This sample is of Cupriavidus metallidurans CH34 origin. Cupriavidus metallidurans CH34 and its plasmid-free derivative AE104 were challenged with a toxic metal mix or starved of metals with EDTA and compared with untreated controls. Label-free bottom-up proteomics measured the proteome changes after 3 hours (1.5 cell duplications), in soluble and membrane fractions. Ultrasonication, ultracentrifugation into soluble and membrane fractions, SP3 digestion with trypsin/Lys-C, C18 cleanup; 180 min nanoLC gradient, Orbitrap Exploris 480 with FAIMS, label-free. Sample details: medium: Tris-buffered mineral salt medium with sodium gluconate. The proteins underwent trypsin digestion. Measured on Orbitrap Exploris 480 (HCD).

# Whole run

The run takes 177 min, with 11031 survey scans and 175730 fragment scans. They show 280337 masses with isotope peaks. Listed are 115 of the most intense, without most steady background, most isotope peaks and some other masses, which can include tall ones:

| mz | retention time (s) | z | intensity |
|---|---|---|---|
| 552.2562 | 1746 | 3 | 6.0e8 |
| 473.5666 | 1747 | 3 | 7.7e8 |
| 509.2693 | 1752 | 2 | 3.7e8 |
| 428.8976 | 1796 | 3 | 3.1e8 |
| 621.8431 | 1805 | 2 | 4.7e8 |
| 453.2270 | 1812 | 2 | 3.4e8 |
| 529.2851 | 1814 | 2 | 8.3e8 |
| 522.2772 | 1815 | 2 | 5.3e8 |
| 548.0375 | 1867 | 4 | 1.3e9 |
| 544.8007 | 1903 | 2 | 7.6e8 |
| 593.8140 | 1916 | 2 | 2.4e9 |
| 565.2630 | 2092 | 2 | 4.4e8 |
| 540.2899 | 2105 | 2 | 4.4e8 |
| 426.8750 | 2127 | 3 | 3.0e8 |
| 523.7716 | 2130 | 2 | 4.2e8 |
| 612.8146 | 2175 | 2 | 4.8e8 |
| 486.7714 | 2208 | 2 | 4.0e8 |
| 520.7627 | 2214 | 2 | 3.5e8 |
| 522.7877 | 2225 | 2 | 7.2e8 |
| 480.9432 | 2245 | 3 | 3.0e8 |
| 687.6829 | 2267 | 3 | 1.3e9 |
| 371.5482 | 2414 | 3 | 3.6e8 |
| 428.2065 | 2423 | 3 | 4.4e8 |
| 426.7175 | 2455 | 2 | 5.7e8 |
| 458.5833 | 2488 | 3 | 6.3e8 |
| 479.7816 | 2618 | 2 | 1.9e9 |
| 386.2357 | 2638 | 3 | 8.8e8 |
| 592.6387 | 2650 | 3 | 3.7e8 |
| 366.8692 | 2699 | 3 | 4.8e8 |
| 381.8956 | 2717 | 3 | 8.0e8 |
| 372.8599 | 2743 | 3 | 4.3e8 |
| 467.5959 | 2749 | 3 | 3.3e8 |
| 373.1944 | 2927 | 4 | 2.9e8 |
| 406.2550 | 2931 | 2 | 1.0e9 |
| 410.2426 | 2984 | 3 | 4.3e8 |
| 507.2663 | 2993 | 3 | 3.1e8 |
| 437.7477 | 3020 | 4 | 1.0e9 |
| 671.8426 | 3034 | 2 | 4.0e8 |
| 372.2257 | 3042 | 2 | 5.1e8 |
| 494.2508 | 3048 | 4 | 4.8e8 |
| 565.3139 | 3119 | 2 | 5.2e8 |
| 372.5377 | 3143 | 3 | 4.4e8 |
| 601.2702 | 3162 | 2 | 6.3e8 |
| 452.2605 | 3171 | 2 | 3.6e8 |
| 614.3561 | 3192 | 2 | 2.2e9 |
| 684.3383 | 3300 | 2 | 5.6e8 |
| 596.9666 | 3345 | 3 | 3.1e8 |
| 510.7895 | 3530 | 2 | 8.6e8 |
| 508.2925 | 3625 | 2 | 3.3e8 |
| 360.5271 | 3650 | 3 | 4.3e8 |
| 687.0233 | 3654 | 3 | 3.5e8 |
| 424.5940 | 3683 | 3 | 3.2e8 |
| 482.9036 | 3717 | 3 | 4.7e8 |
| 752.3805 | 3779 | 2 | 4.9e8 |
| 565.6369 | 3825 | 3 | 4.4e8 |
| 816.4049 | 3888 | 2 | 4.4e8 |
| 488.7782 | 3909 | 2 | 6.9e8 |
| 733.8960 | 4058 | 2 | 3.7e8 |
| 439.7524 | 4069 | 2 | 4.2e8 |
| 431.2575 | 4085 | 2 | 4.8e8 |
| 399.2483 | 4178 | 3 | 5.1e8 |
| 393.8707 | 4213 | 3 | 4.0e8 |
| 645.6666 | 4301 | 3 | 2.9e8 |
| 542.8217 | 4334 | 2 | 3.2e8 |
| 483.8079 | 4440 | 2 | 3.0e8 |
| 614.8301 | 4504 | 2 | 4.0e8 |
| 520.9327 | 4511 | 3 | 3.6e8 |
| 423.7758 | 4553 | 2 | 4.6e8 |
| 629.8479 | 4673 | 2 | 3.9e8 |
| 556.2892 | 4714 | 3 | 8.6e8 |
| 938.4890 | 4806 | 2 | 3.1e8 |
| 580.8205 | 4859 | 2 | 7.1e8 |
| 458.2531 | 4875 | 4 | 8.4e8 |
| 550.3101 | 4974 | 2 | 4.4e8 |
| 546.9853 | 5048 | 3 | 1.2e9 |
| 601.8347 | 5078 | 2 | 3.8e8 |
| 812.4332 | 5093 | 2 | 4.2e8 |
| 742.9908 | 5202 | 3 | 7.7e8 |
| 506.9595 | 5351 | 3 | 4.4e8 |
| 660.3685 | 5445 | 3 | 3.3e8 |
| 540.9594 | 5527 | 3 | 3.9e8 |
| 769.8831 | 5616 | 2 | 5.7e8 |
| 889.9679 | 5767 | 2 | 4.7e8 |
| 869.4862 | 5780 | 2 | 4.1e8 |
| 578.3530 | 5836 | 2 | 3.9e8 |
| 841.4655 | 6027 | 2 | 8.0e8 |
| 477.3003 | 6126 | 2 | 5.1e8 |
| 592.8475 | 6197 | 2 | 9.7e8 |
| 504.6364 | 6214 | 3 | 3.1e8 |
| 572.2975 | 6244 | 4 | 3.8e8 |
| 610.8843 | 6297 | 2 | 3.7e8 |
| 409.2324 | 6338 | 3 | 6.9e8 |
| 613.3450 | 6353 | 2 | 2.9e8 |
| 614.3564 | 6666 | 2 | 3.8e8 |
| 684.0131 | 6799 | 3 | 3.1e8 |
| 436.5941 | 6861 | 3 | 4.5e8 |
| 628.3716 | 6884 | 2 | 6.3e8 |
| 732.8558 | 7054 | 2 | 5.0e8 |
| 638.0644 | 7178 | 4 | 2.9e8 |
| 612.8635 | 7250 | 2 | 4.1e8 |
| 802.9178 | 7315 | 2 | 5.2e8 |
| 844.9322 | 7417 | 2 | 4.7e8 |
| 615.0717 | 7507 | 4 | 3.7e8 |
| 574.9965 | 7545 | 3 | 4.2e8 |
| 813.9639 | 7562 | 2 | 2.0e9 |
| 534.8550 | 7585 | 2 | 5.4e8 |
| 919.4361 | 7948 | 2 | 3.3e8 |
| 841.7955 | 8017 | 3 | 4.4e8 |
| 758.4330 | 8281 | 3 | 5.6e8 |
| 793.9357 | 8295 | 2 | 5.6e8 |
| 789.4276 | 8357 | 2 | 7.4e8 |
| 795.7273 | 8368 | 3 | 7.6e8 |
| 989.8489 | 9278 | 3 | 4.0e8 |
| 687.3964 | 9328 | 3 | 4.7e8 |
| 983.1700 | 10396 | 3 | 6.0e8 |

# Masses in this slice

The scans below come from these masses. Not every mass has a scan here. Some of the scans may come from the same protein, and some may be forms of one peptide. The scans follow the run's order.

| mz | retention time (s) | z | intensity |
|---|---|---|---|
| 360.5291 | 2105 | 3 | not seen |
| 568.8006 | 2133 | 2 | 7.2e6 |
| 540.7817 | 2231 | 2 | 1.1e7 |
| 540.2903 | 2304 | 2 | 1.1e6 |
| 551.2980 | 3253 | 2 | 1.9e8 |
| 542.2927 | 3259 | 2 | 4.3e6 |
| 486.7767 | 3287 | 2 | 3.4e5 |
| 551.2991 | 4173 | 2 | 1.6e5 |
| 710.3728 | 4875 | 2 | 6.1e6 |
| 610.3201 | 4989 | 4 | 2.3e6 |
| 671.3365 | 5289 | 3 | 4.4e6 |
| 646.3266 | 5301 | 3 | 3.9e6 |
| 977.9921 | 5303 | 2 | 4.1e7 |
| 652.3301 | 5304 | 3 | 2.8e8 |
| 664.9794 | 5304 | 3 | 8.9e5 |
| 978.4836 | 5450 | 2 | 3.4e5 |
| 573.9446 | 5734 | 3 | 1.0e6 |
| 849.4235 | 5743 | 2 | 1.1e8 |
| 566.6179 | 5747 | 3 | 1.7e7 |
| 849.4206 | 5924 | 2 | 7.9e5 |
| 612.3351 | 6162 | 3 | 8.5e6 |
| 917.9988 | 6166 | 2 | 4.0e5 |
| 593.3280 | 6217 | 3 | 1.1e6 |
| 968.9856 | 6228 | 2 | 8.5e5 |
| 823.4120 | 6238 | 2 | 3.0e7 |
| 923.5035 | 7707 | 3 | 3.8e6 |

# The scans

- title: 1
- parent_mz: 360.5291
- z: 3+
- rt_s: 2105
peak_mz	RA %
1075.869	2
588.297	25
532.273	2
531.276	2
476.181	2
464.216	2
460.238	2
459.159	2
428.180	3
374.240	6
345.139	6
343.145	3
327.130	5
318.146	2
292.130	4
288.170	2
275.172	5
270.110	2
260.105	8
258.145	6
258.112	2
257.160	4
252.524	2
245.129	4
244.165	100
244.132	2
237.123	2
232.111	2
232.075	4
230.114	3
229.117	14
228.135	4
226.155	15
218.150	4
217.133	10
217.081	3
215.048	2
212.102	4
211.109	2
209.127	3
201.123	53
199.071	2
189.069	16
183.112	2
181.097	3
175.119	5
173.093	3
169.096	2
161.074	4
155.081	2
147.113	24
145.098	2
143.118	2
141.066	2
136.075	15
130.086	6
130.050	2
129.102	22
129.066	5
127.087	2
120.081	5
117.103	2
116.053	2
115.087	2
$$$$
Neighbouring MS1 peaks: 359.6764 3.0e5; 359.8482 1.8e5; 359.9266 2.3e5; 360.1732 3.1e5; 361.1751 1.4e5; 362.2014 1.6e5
Identified fragments: 147.113 [y(1) +K] | 275.172 [y(2) +Q] | 374.240 [y(3) +V] | 244.165 [y(4)(2+) +I] | 173.093 [b(2) +AT] | 464.216 [b(4) +YQ] | 129.102 [y(1)-H2O] | 130.086 [y(1)-NH3] | 257.160 [y(2)-H2O] | 258.145 [y(2)-NH3] | 155.081 [b(2)-H2O] | 318.146 [b(3)-H2O] | 145.098 [a(2)] | 136.075 [imm Y]
Candidates, best first: {"ATYQEIVQK": "99%"}

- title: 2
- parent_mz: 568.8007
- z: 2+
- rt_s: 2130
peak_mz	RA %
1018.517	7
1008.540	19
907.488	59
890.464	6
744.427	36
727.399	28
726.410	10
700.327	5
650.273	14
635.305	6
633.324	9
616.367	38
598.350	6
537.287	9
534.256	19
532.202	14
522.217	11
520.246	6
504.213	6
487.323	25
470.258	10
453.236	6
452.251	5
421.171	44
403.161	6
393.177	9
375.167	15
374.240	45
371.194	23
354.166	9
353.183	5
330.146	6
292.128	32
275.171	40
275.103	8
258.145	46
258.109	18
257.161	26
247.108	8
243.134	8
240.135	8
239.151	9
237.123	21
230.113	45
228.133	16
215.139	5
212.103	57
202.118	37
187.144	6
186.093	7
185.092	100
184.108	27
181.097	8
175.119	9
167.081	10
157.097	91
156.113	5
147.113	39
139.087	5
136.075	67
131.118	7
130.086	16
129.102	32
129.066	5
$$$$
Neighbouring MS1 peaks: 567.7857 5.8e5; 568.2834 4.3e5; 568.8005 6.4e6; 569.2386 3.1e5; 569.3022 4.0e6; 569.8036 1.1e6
Compared with scan 1, the neutral mass is about 57.02 Da heavier. Shared peaks include scan 1's y(1), y(2) and y(3). Shifted by that mass: scan 1's b(2) to 230.113.
Identified fragments: 147.113 [y(1) +K] | 275.171 [y(2) +Q] | 374.240 [y(3) +V] | 487.323 [y(4) +I] | 616.367 [y(5) +E] | 744.427 [y(6) +Q] | 907.488 [y(7) +Y] | 1008.540 [y(8) +T] | 129.066 [b(1) +(cam)-A] | 230.113 [b(2) +T] | 393.177 [b(3) +Y] | 650.273 [b(5) +QE] | 129.102 [y(1)-H2O] | 130.086 [y(1)-NH3] | 257.161 [y(2)-H2O] | 258.145 [y(2)-NH3] | 598.350 [y(5)-H2O] | 726.410 [y(6)-H2O] | 727.399 [y(6)-NH3] | 890.464 [y(7)-NH3] | 212.103 [b(2)-H2O] | 375.167 [b(3)-H2O] | 504.213 [b(4)-NH3] | 202.118 [a(2)] | 215.139 [int(EI-CO)] | 228.133 [int(VQ)] | 243.134 [int(EI)] | 258.109 [int(QE)] | 292.128 [int(YQ)] | 353.183 [int(QEI-H2O)] | 371.194 [int(QEI)] | 403.161 [int(YQE-H2O)] | 421.171 [int(YQE)] | 470.258 [int(QEIV)] | 522.217 [int(TYQE)] | 534.256 [int(YQEI)] | 136.075 [imm Y]
Candidates, best first: {"(cam)-ATYQEIVQK": "90%"}

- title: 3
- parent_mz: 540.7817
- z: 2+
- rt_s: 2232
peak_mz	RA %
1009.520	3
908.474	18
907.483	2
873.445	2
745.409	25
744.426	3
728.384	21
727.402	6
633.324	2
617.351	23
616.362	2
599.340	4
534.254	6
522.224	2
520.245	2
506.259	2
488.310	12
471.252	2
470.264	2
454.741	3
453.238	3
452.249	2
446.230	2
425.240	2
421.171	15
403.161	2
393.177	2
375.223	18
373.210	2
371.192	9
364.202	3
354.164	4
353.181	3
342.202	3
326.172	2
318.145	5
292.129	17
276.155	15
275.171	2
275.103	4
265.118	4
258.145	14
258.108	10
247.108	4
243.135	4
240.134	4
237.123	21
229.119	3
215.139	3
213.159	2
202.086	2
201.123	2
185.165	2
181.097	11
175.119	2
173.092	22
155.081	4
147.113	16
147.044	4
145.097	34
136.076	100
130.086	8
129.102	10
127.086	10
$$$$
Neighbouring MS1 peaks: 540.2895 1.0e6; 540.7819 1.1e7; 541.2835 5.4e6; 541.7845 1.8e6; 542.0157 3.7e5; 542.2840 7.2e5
Relative to scan 1, this peptide measures about 0.98 Da heavier. The peaks in common include scan 1's b(2) and y(1). Moved by the same mass: scan 1's y(2) to 276.155, y(3) to 375.223.
Identified fragments: 147.113 [y(1) +K] | 276.155 [y(2) +Q(deam)] | 375.223 [y(3) +V] | 488.310 [y(4) +I] | 617.351 [y(5) +E] | 745.409 [y(6) +Q] | 373.210 [y(6)(2+)] | 908.474 [y(7) +Y] | 454.741 [y(7)(2+)] | 1009.520 [y(8) +T] | 173.092 [b(2) +AT] | 129.102 [y(1)-H2O] | 130.086 [y(1)-NH3] | 258.145 [y(2)-H2O] | 599.340 [y(5)-H2O] | 727.402 [y(6)-H2O] | 728.384 [y(6)-NH3] | 364.202 [y(6)-H2O(2+)] | 446.230 [y(7)-NH3(2+)] | 155.081 [b(2)-H2O] | 318.145 [b(3)-H2O] | 145.097 [a(2)] | 185.165 [int(IV-CO)] | 201.123 [int(VQ(deam)-CO)] | 213.159 [int(IV)] | 215.139 [int(EI-CO)] | 229.119 [int(VQ(deam))] | 237.123 [int(TY-CO)] | 243.135 [int(EI)] | 247.108 [int(TY-H2O)] | 258.108 [int(QE)] | 265.118 [int(TY)] | 292.129 [int(YQ)] | 342.202 [int(EIV)] | 353.181 [int(QEI-H2O)] | 371.192 [int(QEI)] | 393.177 [int(TYQ)] | 403.161 [int(YQE-H2O)] | 421.171 [int(YQE)] | 470.264 [int(QEIV)] | 534.254 [int(YQEI)] | 136.076 [imm Y]
Candidates, best first: {"ATYQEIVQ(deam)K": "99%"}

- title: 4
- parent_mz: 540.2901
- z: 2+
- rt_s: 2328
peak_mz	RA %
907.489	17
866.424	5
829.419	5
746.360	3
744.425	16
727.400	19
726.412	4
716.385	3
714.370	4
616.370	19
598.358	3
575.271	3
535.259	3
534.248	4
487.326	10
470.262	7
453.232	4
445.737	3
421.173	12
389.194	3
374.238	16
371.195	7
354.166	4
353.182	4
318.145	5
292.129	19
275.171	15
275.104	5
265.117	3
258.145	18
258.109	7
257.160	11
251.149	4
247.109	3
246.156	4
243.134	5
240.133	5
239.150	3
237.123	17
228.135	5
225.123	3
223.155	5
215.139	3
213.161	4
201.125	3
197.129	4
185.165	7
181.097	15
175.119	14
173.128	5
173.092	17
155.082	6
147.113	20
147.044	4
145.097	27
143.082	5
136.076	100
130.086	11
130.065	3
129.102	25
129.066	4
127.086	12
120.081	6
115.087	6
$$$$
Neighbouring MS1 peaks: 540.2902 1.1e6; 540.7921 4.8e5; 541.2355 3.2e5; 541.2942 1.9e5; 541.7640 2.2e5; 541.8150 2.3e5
The same neutral mass as scan 1, at another charge, but 4 min later. Shared peaks include that scan's b(2), y(1), y(2) and y(3).
Identified fragments: 147.113 [y(1) +K] | 275.171 [y(2) +Q] | 374.238 [y(3) +V] | 487.326 [y(4) +I] | 616.370 [y(5) +E] | 744.425 [y(6) +Q] | 907.489 [y(7) +Y] | 173.092 [b(2) +AT] | 129.102 [y(1)-H2O] | 130.086 [y(1)-NH3] | 257.160 [y(2)-H2O] | 258.145 [y(2)-NH3] | 598.358 [y(5)-H2O] | 726.412 [y(6)-H2O] | 727.400 [y(6)-NH3] | 445.737 [y(7)-NH3(2+)] | 155.082 [b(2)-H2O] | 318.145 [b(3)-H2O] | 145.097 [a(2)] | 185.165 [int(IV-CO)] | 213.161 [int(IV)] | 215.139 [int(EI-CO)] | 225.123 [int(EI-H2O)] | 228.135 [int(VQ)] | 237.123 [int(TY-CO)] | 243.134 [int(EI)] | 247.109 [int(TY-H2O)] | 258.109 [int(QE)] | 265.117 [int(TY)] | 292.129 [int(YQ)] | 353.182 [int(QEI-H2O)] | 371.195 [int(QEI)] | 421.173 [int(YQE)] | 470.262 [int(QEIV)] | 136.076 [imm Y]
Candidates, best first: {"ATYQEIVQK": "99%"}

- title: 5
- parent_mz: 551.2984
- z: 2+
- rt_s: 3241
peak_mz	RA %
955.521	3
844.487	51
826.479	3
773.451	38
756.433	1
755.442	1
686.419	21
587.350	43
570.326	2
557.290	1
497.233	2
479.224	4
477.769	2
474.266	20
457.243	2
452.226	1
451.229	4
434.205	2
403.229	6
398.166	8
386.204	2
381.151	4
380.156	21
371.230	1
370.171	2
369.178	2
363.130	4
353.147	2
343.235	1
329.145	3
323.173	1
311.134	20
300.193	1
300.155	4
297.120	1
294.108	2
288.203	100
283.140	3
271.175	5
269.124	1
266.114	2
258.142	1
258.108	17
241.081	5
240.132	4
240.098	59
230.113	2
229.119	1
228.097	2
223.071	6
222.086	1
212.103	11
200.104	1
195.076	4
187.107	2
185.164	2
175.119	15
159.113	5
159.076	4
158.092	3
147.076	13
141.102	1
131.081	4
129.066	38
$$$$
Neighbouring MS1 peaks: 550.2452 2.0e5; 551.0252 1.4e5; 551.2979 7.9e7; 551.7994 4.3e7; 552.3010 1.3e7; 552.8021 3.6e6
Identified fragments: 175.119 [y(1) +R] | 288.203 [y(2) +I] | 403.229 [y(3) +D] | 474.266 [y(4) +A] | 587.350 [y(5) +I] | 686.419 [y(6) +V] | 773.451 [y(7) +S] | 844.487 [y(8) +A] | 258.108 [b(2) +EQ] | 329.145 [b(3) +A] | 158.092 [y(1)-NH3] | 271.175 [y(2)-NH3] | 386.204 [y(3)-NH3] | 457.243 [y(4)-NH3] | 570.326 [y(5)-NH3] | 755.442 [y(7)-H2O] | 826.479 [y(8)-H2O] | 955.521 [y(9)-NH3] | 477.769 [y(9)-H2O(2+)] | 240.098 [b(2)-H2O] | 241.081 [b(2)-NH3] | 311.134 [b(3)-H2O] | 398.166 [b(4)-H2O] | 497.233 [b(5)-H2O] | 230.113 [a(2)] | 131.081 [int(AS-CO)] | 159.076 [int(AS)] | 159.113 [int(SV-CO)] | 187.107 [int(SV)] | 200.104 [int(QA)] | 229.119 [int(DI)] | 240.132 [int(ASV-H2O)] | 258.142 [int(ASV)] | 300.155 [int(IAD)] | 300.193 [int(SVI)] | 371.230 [int(ASVI)]
Candidates, best first: {"EQASVIADIR": "99%"}

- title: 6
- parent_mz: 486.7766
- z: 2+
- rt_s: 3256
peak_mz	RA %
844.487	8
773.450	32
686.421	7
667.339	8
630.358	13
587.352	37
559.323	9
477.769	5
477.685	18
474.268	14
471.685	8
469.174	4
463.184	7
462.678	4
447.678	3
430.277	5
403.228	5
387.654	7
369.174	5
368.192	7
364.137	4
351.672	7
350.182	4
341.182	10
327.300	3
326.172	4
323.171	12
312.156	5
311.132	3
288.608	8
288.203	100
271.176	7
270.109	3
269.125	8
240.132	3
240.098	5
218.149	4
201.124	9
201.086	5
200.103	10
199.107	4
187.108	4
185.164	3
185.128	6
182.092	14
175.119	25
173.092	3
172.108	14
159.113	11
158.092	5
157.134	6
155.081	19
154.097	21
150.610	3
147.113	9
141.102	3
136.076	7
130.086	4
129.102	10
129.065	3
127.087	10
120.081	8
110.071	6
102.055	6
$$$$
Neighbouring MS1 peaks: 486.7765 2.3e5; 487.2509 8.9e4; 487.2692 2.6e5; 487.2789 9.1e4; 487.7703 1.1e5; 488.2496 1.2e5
Against scan 5, this peptide measures about 129.04 Da lighter. Shared peaks include scan 5's y(1), y(2), y(3), y(4), y(5), y(6), y(7) and y(8). Shifted by that mass: scan 5's b(3) to 200.103 (b(2) here).
Identified fragments: 175.119 [y(1) +R] | 288.203 [y(2) +I] | 403.228 [y(3) +D] | 474.268 [y(4) +A] | 587.352 [y(5) +I] | 686.421 [y(6) +V] | 773.450 [y(7) +S] | 844.487 [y(8) +A] | 200.103 [b(2) +QA] | 158.092 [y(1)-NH3] | 271.176 [y(2)-NH3] | 182.092 [b(2)-H2O] | 269.125 [b(3)-H2O] | 270.109 [b(3)-NH3] | 368.192 [b(4)-H2O] | 369.174 [b(4)-NH3] | 667.339 [b(7)-H2O] | 172.108 [a(2)] | 477.769 [precursor-H2O(2+)] | 157.134 [int(IA-CO)] | 159.113 [int(SV-CO)] | 185.128 [int(IA)] | 187.108 [int(SV)]
Candidates, best first: {"QASVIADIR": "99%"}

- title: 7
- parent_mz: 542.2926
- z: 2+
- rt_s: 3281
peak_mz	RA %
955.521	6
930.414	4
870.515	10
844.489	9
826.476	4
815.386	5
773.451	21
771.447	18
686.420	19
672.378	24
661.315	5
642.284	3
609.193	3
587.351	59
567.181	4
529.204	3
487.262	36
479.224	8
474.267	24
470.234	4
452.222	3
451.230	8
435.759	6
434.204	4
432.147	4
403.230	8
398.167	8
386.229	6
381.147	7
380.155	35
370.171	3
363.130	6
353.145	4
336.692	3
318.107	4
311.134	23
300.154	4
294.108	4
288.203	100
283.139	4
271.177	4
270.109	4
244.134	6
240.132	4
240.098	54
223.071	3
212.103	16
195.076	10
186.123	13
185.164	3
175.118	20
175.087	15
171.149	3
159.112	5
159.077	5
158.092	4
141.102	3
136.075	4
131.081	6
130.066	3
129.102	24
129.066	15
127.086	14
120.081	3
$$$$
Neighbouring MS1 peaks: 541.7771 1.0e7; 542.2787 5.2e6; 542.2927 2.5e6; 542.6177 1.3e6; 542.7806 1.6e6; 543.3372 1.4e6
Compared with scan 5, the neutral mass is about 18.01 Da lighter. Shared peaks include scan 5's y(1), y(2), y(3), y(4), y(5), y(6), y(7) and y(8). Shifted by that mass: scan 5's b(2) to 240.098, b(3) to 311.134.
Identified fragments: 175.118 [y(1) +R] | 288.203 [y(2) +I] | 403.230 [y(3) +D] | 474.267 [y(4) +A] | 587.351 [y(5) +I] | 686.420 [y(6) +V] | 773.451 [y(7) +S] | 844.489 [y(8) +A] | 240.098 [b(2) +(pyro)-EQ] | 311.134 [b(3) +A] | 398.167 [b(4) +S] | 158.092 [y(1)-NH3] | 271.177 [y(2)-NH3] | 826.476 [y(8)-H2O] | 955.521 [y(9)-NH3] | 223.071 [b(2)-NH3] | 294.108 [b(3)-NH3] | 380.155 [b(4)-H2O] | 479.224 [b(5)-H2O] | 212.103 [a(2)] | 283.139 [a(3)] | 370.171 [a(4)] | 131.081 [int(AS-CO)] | 159.077 [int(AS)] | 300.154 [int(IAD)]
Candidates, best first: {"(pyro)-EQASVIADIR": "75%"}

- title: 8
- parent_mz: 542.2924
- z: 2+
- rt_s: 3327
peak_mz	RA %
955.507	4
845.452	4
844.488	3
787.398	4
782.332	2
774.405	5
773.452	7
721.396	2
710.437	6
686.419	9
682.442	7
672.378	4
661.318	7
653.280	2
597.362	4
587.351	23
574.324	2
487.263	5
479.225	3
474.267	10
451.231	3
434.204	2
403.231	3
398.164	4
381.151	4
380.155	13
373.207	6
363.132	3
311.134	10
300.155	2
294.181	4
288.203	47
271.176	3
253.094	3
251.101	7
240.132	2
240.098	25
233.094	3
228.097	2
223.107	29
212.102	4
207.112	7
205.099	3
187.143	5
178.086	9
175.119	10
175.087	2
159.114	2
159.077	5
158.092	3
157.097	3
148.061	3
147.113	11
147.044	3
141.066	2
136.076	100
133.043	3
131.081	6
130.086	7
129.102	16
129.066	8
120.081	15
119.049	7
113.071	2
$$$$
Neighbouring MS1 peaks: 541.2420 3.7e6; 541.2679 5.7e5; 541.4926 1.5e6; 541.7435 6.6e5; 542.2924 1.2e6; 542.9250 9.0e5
Against scan 5, this peptide measures about 18.01 Da lighter. Recurring here: scan 5's y(1), y(2), y(3), y(4), y(5), y(6), y(7) and y(8). Moved by the same mass: that scan's b(2) to 240.098, b(3) to 311.134.
Identified fragments: 175.119 [y(1) +R] | 288.203 [y(2) +I] | 403.231 [y(3) +D] | 474.267 [y(4) +A] | 587.351 [y(5) +I] | 294.181 [y(5)(2+)] | 686.419 [y(6) +V] | 773.452 [y(7) +S] | 844.488 [y(8) +A] | 240.098 [b(2) +(pyro)-EQ] | 311.134 [b(3) +A] | 398.164 [b(4) +S] | 158.092 [y(1)-NH3] | 271.176 [y(2)-NH3] | 380.155 [b(4)-H2O] | 479.225 [b(5)-H2O] | 212.102 [a(2)] | 300.155 [int(IAD)]
Candidates, best first: {"(pyro)-EQASVIADIR": "75%"}

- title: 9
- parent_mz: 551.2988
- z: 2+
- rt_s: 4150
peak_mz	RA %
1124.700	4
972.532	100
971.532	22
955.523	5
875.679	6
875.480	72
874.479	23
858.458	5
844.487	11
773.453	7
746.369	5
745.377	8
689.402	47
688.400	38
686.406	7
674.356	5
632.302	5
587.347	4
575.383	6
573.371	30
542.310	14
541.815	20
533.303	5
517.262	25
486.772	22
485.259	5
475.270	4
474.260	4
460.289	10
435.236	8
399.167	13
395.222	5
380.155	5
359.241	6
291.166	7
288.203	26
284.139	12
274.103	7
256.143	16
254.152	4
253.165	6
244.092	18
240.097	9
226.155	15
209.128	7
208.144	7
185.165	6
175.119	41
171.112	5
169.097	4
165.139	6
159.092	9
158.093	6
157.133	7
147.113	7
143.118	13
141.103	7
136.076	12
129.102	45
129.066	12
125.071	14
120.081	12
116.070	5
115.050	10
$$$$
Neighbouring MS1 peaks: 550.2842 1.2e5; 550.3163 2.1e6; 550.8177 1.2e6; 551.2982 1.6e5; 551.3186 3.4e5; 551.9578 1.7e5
Same precursor as scan 5, but 15 min later. Shared peaks include scan 5's y(1), y(2), y(4), y(5), y(6), y(7) and y(8).
Identified fragments: 175.119 [y(1) +R] | 288.203 [y(2) +I] | 474.260 [y(4) +AD] | 587.347 [y(5) +I] | 686.406 [y(6) +V] | 773.453 [y(7) +S] | 844.487 [y(8) +A] | 972.532 [y(9) +Q] | 486.772 [y(9)(2+)] | 158.093 [y(1)-NH3] | 955.523 [y(9)-NH3] | 240.097 [b(2)-H2O]
Candidates, best first: {"EQASVIADIR": "99%"}

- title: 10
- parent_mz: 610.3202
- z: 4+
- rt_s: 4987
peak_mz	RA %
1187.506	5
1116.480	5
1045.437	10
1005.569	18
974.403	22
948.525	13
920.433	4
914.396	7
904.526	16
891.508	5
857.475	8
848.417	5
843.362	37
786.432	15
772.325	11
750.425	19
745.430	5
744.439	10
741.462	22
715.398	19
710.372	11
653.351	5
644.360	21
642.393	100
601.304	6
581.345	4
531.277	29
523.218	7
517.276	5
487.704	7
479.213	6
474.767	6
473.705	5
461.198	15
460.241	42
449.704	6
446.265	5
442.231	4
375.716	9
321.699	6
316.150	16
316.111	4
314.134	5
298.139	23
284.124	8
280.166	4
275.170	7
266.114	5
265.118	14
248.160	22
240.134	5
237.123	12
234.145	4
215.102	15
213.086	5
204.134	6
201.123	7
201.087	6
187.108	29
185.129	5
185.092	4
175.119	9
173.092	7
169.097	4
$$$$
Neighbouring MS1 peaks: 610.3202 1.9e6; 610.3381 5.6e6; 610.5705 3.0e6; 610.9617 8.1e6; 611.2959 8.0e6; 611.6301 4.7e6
Identified fragments: 204.134 [y(2) +GK] | 275.170 [y(3) +A] | 744.439 [y(8)] | 891.508 [y(9) +F] | 446.265 [y(9)(2+)] | 948.525 [y(10) +G] | 474.767 [y(10)(2+)] | 653.351 [y(13)(2+) +EDL] | 848.417 [b(7)] | 187.108 [y(2)-NH3] | 240.134 [b(2)-H2O]
Candidates, best first: {"EKIEQYGLTAEDLGFGGK(cam)AVAGK": "35%"}

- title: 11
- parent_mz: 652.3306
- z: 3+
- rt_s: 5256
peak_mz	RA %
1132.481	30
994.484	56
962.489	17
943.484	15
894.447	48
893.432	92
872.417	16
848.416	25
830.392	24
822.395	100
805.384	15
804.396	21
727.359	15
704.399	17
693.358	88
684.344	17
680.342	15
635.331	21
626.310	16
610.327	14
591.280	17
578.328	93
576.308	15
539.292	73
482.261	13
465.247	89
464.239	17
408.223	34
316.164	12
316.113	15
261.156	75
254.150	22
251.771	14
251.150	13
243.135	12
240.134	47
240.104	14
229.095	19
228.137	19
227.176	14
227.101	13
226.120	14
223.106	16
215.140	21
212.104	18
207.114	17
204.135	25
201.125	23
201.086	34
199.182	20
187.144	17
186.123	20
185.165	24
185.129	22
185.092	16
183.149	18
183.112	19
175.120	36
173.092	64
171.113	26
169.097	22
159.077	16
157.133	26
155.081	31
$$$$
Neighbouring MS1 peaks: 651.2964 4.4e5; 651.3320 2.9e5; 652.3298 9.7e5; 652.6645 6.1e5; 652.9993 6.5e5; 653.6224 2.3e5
Identified fragments: 204.135 [y(2) +GK] | 261.156 [y(3) +G] | 408.223 [y(4) +F] | 465.247 [y(5) +G] | 578.328 [y(6) +L] | 693.358 [y(7) +D] | 822.395 [y(8) +E] | 893.432 [y(9) +A] | 994.484 [y(10) +T] | 848.416 [b(7)] | 186.123 [y(2)-H2O] | 804.396 [y(8)-H2O] | 805.384 [y(8)-NH3] | 240.134 [b(2)-H2O] | 482.261 [b(4)-H2O] | 610.327 [b(5)-H2O] | 830.392 [b(7)-H2O] | 943.484 [b(8)-H2O] | 155.081 [int(TA-H2O)] | 171.113 [int(GL)] | 173.092 [int(TA)] | 187.144 [int(LT-CO)] | 201.086 [int(AE)] | 215.140 [int(LT)] | 243.135 [int(IE)] | 316.113 [int(AED)]
Candidates, best first: {"EKIEQYGLTAEDLGFGGK": "99%"}

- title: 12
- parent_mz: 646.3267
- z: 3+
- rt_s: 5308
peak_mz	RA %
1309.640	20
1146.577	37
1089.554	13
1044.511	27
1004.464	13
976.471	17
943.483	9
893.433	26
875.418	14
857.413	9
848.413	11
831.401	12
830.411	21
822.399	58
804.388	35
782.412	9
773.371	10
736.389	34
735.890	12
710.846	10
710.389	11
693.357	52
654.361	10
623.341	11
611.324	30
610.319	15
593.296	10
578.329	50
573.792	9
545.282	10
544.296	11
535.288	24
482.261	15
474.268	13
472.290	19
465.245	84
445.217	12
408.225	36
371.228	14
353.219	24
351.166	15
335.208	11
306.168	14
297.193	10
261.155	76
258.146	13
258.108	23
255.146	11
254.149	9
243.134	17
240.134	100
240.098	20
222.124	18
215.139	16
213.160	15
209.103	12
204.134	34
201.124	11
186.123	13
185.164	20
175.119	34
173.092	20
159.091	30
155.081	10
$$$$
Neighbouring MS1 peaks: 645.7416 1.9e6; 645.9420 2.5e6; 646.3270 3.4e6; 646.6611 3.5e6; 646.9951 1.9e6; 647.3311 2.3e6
Against scan 11, this peptide measures about 18.01 Da lighter. Shared peaks include that scan's y(2), y(3), y(4), y(5), y(6), y(7), y(8) and y(9). Moved by the same mass: scan 11's y(10) to 976.471.
Identified fragments: 204.134 [y(2) +GK] | 261.155 [y(3) +G] | 408.225 [y(4) +F] | 465.245 [y(5) +G] | 578.329 [y(6) +L] | 693.357 [y(7) +D] | 822.399 [y(8) +E] | 893.433 [y(9) +A] | 976.471 [y(10) +T(-h2o)] | 1089.554 [y(11) +L] | 545.282 [y(11)(2+)] | 1146.577 [y(12) +G] | 573.792 [y(12)(2+)] | 1309.640 [y(13) +Y] | 258.146 [b(2) +EK] | 371.228 [b(3) +I] | 848.413 [b(7)] | 186.123 [y(2)-H2O] | 804.388 [y(8)-H2O] | 875.418 [y(9)-H2O] | 710.846 [y(14)-NH3(2+)] | 240.134 [b(2)-H2O] | 353.219 [b(3)-H2O] | 482.261 [b(4)-H2O] | 610.319 [b(5)-H2O] | 830.411 [b(7)-H2O] | 943.483 [b(8)-H2O] | 155.081 [int(T(-h2o)A)] | 215.139 [int(IE-CO)] | 240.098 [int(EQ-H2O)] | 243.134 [int(IE)] | 254.149 [int(GLT(-h2o))] | 258.108 [int(EQ)]
Candidates, best first: {"EKIEQYGLT(-h2o)AEDLGFGGK": "80%", "EKIEQYGLTAE(-h2o)DLGFGGK": "5%"}
The doubt is over which residue is modified.

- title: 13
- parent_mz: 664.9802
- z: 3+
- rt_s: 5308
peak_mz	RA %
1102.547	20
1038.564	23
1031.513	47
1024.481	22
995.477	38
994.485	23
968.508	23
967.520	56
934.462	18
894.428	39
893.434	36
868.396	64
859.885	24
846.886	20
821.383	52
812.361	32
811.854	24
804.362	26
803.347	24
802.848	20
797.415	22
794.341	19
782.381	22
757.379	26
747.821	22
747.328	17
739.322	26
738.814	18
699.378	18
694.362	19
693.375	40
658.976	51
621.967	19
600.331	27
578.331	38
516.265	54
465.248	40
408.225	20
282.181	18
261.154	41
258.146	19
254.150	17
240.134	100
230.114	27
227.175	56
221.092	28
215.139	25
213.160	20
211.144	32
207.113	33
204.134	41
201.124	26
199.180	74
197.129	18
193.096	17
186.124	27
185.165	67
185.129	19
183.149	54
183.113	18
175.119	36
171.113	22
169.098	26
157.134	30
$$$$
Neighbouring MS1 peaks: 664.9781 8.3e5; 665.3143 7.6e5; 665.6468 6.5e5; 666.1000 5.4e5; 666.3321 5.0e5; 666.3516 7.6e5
Compared with scan 11, the neutral mass is about 37.95 Da heavier. Recurring here: that scan's y(2), y(3), y(4), y(5), y(6), y(9) and y(10).
Identified fragments: 204.134 [y(2) +GK] | 261.154 [y(3) +G] | 408.225 [y(4) +F] | 465.248 [y(5) +G] | 578.331 [y(6) +L] | 893.434 [y(9) +AED] | 994.485 [y(10) +T] | 811.854 [y(15)(2+)] | 868.396 [y(16)(2+) +I] | 621.967 [y(17)(3+) +K] | 258.146 [b(2) +EK] | 186.124 [y(2)-H2O] | 802.848 [y(15)-H2O(2+)] | 803.347 [y(15)-NH3(2+)] | 859.885 [y(16)-NH3(2+)] | 240.134 [b(2)-H2O] | 658.976 [precursor-H2O(3+)] | 812.361 [y(15)(2+) isotope]
Candidates, best first: {"EKIEQYGLTAEDLGFGGK and a calcium ion in place of two protons (+37.947 Da), position not fixed by the fragments": "90%"}

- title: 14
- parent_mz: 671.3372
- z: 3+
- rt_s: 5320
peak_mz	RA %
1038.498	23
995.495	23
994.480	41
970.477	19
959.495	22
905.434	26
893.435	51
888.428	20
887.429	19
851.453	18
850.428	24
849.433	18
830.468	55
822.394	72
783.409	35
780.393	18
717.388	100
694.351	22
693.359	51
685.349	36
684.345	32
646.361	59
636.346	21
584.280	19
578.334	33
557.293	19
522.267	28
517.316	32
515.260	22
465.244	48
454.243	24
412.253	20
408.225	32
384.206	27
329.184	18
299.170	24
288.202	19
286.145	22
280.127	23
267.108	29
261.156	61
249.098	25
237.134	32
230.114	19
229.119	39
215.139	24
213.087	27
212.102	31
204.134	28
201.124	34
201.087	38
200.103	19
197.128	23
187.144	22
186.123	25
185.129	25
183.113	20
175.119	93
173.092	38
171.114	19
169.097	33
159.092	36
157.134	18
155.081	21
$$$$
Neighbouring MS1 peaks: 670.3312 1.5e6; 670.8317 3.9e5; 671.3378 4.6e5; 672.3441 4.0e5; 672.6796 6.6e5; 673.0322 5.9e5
Compared with scan 11, this peptide measures about 57.02 Da heavier. Shared peaks include scan 11's y(3), y(4), y(5), y(6), y(7), y(8), y(9) and y(10). Moved by the same mass: scan 11's b(7) to 905.434.
Identified fragments: 204.134 [y(2) +GK] | 261.156 [y(3) +G] | 408.225 [y(4) +F] | 465.244 [y(5) +G] | 578.334 [y(6) +L] | 693.359 [y(7) +D] | 822.394 [y(8) +E] | 893.435 [y(9) +A] | 994.480 [y(10) +T] | 849.433 [y(16)(2+)] | 557.293 [b(4)] | 685.349 [b(5) +Q] | 905.434 [b(7) +YG] | 186.123 [y(2)-H2O] | 887.429 [b(7)-H2O] | 888.428 [b(7)-H2O isotope]
Candidates, best first: {"EK(cam)IEQYGLTAEDLGFGGK": "70%"}

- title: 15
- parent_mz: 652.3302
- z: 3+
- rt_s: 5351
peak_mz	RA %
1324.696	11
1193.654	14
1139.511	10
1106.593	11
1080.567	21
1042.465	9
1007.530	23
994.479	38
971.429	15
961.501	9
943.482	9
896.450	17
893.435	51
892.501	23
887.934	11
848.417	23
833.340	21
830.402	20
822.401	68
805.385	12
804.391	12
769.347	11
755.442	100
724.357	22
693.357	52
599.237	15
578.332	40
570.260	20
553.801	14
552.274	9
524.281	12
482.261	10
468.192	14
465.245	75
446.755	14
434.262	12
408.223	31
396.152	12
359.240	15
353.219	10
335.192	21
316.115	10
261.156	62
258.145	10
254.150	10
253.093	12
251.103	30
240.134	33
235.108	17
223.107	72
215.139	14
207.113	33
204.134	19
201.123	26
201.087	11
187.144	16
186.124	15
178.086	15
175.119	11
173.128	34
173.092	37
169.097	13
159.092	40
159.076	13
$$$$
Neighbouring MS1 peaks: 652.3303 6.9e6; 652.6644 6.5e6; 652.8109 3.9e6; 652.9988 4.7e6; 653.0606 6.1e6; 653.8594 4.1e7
Same precursor as scan 11, but 2 min later. Recurring here: that scan's y(3), y(4), y(5), y(6), y(7), y(8), y(9) and y(10).
Identified fragments: 204.134 [y(2) +GK] | 261.156 [y(3) +G] | 408.223 [y(4) +F] | 465.245 [y(5) +G] | 578.332 [y(6) +L] | 693.357 [y(7) +D] | 822.401 [y(8) +E] | 893.435 [y(9) +A] | 994.479 [y(10) +T] | 258.145 [b(2) +EK] | 848.417 [b(7)] | 961.501 [b(8) +L] | 186.124 [y(2)-H2O] | 804.391 [y(8)-H2O] | 240.134 [b(2)-H2O] | 353.219 [b(3)-H2O] | 482.261 [b(4)-H2O] | 830.402 [b(7)-H2O] | 943.482 [b(8)-H2O] | 316.115 [int(AED)]
Candidates, best first: {"EKIEQYGLTAEDLGFGGK": "99%"}

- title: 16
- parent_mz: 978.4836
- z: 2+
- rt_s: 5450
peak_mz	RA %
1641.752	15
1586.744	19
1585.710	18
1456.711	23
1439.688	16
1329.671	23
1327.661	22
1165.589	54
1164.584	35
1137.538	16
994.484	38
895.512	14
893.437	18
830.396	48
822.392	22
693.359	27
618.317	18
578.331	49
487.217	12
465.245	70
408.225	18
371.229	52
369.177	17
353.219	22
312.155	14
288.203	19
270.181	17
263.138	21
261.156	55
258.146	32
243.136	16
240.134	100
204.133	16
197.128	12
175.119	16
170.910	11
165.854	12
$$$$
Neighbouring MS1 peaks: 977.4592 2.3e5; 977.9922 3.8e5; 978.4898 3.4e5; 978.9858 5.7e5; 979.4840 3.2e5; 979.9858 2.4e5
Relative to scan 11, the neutral mass is about 0.98 Da heavier. The peaks in common include that scan's y(3), y(4), y(5), y(6), y(7), y(8), y(9) and y(10).
Identified fragments: 204.133 [y(2) +GK] | 261.156 [y(3) +G] | 408.225 [y(4) +F] | 465.245 [y(5) +G] | 578.331 [y(6) +L] | 693.359 [y(7) +D] | 822.392 [y(8) +E] | 893.437 [y(9) +A] | 994.484 [y(10) +T] | 1164.584 [y(12) +GL] | 1327.661 [y(13) +Y] | 1456.711 [y(14) +Q(deam)] | 258.146 [b(2) +EK] | 371.229 [b(3) +I] | 1439.688 [y(14)-NH3] | 240.134 [b(2)-H2O] | 353.219 [b(3)-H2O] | 243.136 [int(IE)]
Candidates, best first: {"EKIEQ(deam)YGLTAEDLGFGGK": "90%"}

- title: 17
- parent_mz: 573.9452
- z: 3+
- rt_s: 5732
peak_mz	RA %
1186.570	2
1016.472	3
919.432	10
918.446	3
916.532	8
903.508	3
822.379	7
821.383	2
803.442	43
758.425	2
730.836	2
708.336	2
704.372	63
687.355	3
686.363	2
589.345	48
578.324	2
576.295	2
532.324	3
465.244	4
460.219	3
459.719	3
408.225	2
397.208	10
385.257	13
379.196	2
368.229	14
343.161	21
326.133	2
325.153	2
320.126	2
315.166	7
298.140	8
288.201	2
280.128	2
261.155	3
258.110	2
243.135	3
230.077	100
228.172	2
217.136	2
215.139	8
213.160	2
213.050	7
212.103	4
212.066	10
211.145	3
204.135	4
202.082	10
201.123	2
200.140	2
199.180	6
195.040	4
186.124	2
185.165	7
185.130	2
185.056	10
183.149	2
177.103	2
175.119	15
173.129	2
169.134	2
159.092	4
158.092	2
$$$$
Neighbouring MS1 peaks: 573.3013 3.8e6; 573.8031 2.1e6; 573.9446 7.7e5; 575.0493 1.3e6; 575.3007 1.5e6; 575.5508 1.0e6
Against scan 15, this peptide measures about 235.15 Da lighter. Recurring here: that scan's y(2), y(3), y(4), y(5) and y(6).
Identified fragments: 204.135 [y(2) +GK] | 261.155 [y(3) +G] | 408.225 [y(4) +F] | 465.244 [y(5) +G] | 578.324 [y(6) +L] | 1016.472 [y(10)] | 1186.570 [y(12) +GL] | 243.135 [b(2) +IE] | 704.372 [b(6)] | 186.124 [y(2)-H2O] | 730.836 [y(14)-NH3(2+)] | 686.363 [b(6)-H2O] | 215.139 [a(2)]
Candidates, best first: {"IEQYGLTAEDLGFGGK with a sodium ion in place of a proton (+21.982 Da); the site is not settled": "90%"}

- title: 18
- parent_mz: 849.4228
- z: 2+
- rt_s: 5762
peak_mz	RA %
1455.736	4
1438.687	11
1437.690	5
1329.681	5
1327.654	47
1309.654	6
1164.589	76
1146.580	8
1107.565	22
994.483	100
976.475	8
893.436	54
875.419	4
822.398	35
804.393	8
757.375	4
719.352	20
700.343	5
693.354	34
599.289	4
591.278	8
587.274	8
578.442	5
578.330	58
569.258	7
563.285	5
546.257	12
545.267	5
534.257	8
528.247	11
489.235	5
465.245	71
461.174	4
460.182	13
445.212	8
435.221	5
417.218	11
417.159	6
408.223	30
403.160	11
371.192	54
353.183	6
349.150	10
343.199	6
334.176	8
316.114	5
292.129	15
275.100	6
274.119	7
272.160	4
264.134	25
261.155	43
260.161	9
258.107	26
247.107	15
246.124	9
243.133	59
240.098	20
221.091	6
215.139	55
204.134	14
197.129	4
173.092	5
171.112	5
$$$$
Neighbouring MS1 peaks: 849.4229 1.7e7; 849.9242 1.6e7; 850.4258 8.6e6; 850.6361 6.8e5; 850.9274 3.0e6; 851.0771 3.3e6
Against scan 17, this peptide measures about 21.98 Da lighter. Shared peaks include scan 17's b(2), y(2), y(3), y(4), y(5) and y(6). Shifted by that mass: that scan's y(10) to 994.483, y(12) to 1164.589.
Identified fragments: 204.134 [y(2) +GK] | 261.155 [y(3) +G] | 408.223 [y(4) +F] | 465.245 [y(5) +G] | 578.330 [y(6) +L] | 693.354 [y(7) +D] | 822.398 [y(8) +E] | 893.436 [y(9) +A] | 994.483 [y(10) +T] | 1107.565 [y(11) +L] | 1164.589 [y(12) +G] | 1327.654 [y(13) +Y] | 243.133 [b(2) +IE] | 371.192 [b(3) +Q] | 534.257 [b(4) +Y] | 591.278 [b(5) +G] | 1437.690 [b(13)] | 804.393 [y(8)-H2O] | 875.419 [y(9)-H2O] | 976.475 [y(10)-H2O] | 489.235 [y(10)-NH3(2+)] | 1146.580 [y(12)-H2O] | 1438.687 [y(14)-NH3] | 719.352 [y(14)-H2O(2+)] | 353.183 [b(3)-H2O] | 215.139 [a(2)] | 343.199 [a(3)] | 563.285 [a(5)] | 171.112 [int(GL)] | 173.092 [int(TA)] | 221.091 [int(YG)] | 240.098 [int(EQ-H2O)] | 258.107 [int(EQ)] | 264.134 [int(QY-CO)] | 272.160 [int(GLT)] | 292.129 [int(QY)] | 316.114 [int(AED)] | 334.176 [int(YGL)] | 349.150 [int(QYG)] | 417.159 [int(TAED)] | 435.221 [int(YGLT)]
Candidates, best first: {"IEQYGLTAEDLGFGGK": "99%"}

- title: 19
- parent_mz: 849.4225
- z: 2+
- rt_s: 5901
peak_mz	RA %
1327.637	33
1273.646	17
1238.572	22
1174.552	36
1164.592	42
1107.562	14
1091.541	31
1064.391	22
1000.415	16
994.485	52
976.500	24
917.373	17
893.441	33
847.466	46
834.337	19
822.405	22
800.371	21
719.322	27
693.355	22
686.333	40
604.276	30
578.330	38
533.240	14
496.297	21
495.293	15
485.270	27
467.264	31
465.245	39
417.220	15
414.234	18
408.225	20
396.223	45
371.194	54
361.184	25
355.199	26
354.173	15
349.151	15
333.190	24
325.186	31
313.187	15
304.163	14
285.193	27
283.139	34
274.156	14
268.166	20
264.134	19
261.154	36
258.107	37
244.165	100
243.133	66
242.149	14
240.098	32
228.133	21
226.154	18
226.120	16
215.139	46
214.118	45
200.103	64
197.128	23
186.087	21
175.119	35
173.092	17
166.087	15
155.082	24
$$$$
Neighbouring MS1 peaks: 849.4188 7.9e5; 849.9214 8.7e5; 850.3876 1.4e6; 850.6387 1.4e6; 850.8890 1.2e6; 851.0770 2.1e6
The same precursor as scan 18, but 2 min later. Recurring here: scan 18's y(6), y(7), y(8), y(9), y(10), y(11), y(12) and y(13).
Identified fragments: 261.154 [y(3) +GGK] | 408.225 [y(4) +F] | 465.245 [y(5) +G] | 578.330 [y(6) +L] | 693.355 [y(7) +D] | 822.405 [y(8) +E] | 893.441 [y(9) +A] | 994.485 [y(10) +T] | 1107.562 [y(11) +L] | 1164.592 [y(12) +G] | 1327.637 [y(13) +Y] | 243.133 [b(2) +IE] | 371.194 [b(3) +Q] | 354.173 [b(3)-NH3] | 215.139 [a(2)] | 349.151 [int(QYG)]
Candidates, best first: {"IEQYGLTAEDLGFGGK": "99%"}

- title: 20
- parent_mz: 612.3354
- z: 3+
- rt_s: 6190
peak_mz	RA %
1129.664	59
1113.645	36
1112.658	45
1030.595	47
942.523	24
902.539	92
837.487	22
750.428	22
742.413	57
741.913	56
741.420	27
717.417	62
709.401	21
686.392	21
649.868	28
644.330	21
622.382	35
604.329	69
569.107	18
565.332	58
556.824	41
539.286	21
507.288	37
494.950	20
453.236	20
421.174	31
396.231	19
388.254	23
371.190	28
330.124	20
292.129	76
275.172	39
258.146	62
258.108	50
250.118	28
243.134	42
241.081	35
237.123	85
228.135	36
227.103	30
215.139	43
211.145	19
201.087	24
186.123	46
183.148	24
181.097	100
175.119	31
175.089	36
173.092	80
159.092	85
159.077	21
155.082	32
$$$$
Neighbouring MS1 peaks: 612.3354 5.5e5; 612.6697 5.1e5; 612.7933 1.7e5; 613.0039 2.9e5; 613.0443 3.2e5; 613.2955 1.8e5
Relative to scan 4, the neutral mass is about 755.42 Da heavier. Recurring here: scan 4's b(2) and y(2). Moved by the same mass: scan 4's y(1) to 902.539 (y(7) here), y(3) to 1129.664 (y(9) here).
Identified fragments: 275.172 [y(2) +QK] | 388.254 [y(3) +L] | 604.329 [y(5) +SE] | 717.417 [y(6) +I] | 902.539 [y(7) +K(cam)] | 1030.595 [y(8) +Q] | 1129.664 [y(9) +V] | 565.332 [y(9)(2+)] | 686.392 [y(11)(2+) +EI] | 750.428 [y(12)(2+) +Q] | 173.092 [b(2) +AT] | 258.146 [y(2)-NH3] | 507.288 [y(8)-NH3(2+)] | 556.824 [y(9)-NH3(2+)] | 741.420 [y(12)-H2O(2+)] | 741.913 [y(12)-NH3(2+)] | 155.082 [b(2)-H2O] | 421.174 [int(YQE)] | 742.413 [y(12)-NH3(2+) isotope]
Candidates, best first: {"ATYQEIVQK(cam)ISELQK": "90%"}

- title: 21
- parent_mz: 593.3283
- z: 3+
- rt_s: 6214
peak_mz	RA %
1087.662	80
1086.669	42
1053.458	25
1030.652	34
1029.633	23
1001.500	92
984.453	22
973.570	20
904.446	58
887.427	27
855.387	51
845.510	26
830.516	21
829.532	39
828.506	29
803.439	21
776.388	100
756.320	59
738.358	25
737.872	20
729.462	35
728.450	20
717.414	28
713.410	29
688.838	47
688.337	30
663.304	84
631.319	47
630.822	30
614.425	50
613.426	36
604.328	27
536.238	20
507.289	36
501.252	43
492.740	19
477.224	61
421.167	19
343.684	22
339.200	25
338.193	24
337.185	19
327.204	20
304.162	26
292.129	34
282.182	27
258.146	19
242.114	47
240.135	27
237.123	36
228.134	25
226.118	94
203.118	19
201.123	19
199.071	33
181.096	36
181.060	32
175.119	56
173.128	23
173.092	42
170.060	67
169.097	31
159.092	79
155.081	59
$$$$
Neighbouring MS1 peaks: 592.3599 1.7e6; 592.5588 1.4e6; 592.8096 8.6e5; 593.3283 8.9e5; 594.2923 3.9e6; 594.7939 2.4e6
Against scan 20, the neutral mass is about 57.02 Da lighter. Shared peaks include scan 20's b(2), y(5) and y(6). Shifted by that mass: that scan's y(7) to 845.510, y(8) to 973.570.
Identified fragments: 604.328 [y(5)] | 717.414 [y(6) +I] | 845.510 [y(7) +K] | 973.570 [y(8) +Q] | 803.439 [y(13)(2+)] | 173.092 [b(2) +AT] | 258.146 [y(2)-NH3] | 713.410 [y(12)-NH3(2+)] | 155.081 [b(2)-H2O] | 688.337 [b(6)-H2O]
Candidates, best first: {"ATYQEIVQKISELQK": "90%"}
Likely also present: WPQLWGMNR, charge 2, m/z 594.29; its peaks: 175.119 [y(1)] | 477.224 [y(4)] | 663.304 [y(5)] | 776.388 [y(6)] | 904.446 [y(7)] | 1001.500 [y(8)]

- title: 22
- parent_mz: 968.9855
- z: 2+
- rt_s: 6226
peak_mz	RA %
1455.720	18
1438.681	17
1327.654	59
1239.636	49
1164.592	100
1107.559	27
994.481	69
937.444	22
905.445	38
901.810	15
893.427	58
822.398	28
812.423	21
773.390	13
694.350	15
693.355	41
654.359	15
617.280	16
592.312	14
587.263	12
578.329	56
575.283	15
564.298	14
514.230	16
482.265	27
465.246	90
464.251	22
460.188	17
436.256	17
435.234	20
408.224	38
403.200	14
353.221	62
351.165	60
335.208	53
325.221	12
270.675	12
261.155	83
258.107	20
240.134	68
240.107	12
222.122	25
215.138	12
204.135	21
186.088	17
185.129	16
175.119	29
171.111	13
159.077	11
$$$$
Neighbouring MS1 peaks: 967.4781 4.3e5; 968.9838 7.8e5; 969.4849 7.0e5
Identified fragments: none
Candidates, best first: no reliable match

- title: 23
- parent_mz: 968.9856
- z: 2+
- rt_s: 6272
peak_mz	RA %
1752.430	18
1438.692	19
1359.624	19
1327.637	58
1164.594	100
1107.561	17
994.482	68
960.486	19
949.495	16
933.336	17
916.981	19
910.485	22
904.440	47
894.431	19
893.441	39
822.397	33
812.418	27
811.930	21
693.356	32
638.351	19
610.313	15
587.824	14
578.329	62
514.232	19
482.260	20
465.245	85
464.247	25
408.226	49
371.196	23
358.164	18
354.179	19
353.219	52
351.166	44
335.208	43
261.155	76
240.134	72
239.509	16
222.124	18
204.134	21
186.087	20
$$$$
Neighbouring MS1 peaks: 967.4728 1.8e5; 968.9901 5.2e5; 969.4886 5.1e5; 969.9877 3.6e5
Identified fragments: 204.134 [y(2) +GK] | 261.155 [y(3) +G] | 408.226 [y(4) +F] | 465.245 [y(5) +G] | 578.329 [y(6) +L] | 693.356 [y(7) +D] | 822.397 [y(8) +E] | 893.441 [y(9) +A] | 994.482 [y(10) +T] | 1107.561 [y(11) +L] | 1164.594 [y(12) +G] | 1327.637 [y(13) +Y] | 240.134 [b(2) +(pyro)-EK] | 353.219 [b(3) +I] | 482.260 [b(4) +E] | 610.313 [b(5) +Q] | 1438.692 [y(14)-NH3] | 222.124 [b(2)-H2O] | 335.208 [b(3)-H2O] | 464.247 [b(4)-H2O]
Candidates, best first: {"(pyro)-EKIEQYGLTAEDLGFGGK": "40%"}

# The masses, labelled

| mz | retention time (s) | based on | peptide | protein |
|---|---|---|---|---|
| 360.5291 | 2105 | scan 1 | ATYQEIVQK | stpA |
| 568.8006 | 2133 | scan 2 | (cam)-ATYQEIVQK | stpA |
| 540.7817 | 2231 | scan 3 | ATYQEIVQ(deam)K | stpA |
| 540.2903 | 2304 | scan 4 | ATYQEIVQK | stpA |
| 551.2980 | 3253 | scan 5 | EQASVIADIR | stpA |
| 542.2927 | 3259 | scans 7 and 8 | (pyro)-EQASVIADIR (uncertain) | stpA, if the peptide is right |
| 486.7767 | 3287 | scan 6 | QASVIADIR | stpA |
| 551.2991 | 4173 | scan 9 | EQASVIADIR | stpA |
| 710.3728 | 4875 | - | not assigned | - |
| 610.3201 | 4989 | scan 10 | EKIEQYGLTAEDLGFGGK(cam)AVAGK (only a guess) | stpA, if the peptide is right |
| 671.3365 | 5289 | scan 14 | EK(cam)IEQYGLTAEDLGFGGK (uncertain) | stpA, if the peptide is right |
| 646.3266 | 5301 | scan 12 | EKIEQYGLT(-h2o)AEDLGFGGK (site uncertain) | stpA |
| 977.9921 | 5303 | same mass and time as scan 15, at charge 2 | EKIEQYGLTAEDLGFGGK | stpA |
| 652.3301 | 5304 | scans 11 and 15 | EKIEQYGLTAEDLGFGGK | stpA |
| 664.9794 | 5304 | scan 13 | EKIEQYGLTAEDLGFGGK with a calcium ion in place of two protons (+37.947 Da); the site is not settled | stpA |
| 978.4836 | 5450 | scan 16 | EKIEQ(deam)YGLTAEDLGFGGK | stpA |
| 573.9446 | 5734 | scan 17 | IEQYGLTAEDLGFGGK with a sodium ion in place of a proton (+21.982 Da) (unlocalised) | stpA |
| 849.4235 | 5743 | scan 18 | IEQYGLTAEDLGFGGK | stpA |
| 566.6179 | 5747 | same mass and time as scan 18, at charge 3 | IEQYGLTAEDLGFGGK | stpA |
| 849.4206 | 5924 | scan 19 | IEQYGLTAEDLGFGGK | stpA |
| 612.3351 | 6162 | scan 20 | ATYQEIVQK(cam)ISELQK | stpA |
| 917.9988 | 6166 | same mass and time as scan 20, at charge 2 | ATYQEIVQK(cam)ISELQK | stpA |
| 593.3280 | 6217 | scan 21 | ATYQEIVQKISELQK | stpA |
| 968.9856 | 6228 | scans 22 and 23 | (pyro)-EKIEQYGLTAEDLGFGGK (only a guess) | stpA, if the peptide is right |
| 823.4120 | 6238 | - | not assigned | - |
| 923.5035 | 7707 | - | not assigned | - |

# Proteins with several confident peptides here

- Scans 1, 2, 3, 4, 5, 6, 9, 11, 12, 13, 15, 16, 17, 18, 19, 20 and 21: 6 peptides of Histone-like nucleoid-structuring protein HNS-like: transcriptional regulator (stpA, Q1LH27). These scans cover residues 2-16 and 25-52 of its 102 residues. Scans 7, 8, 10, 14 and 23 may belong here too.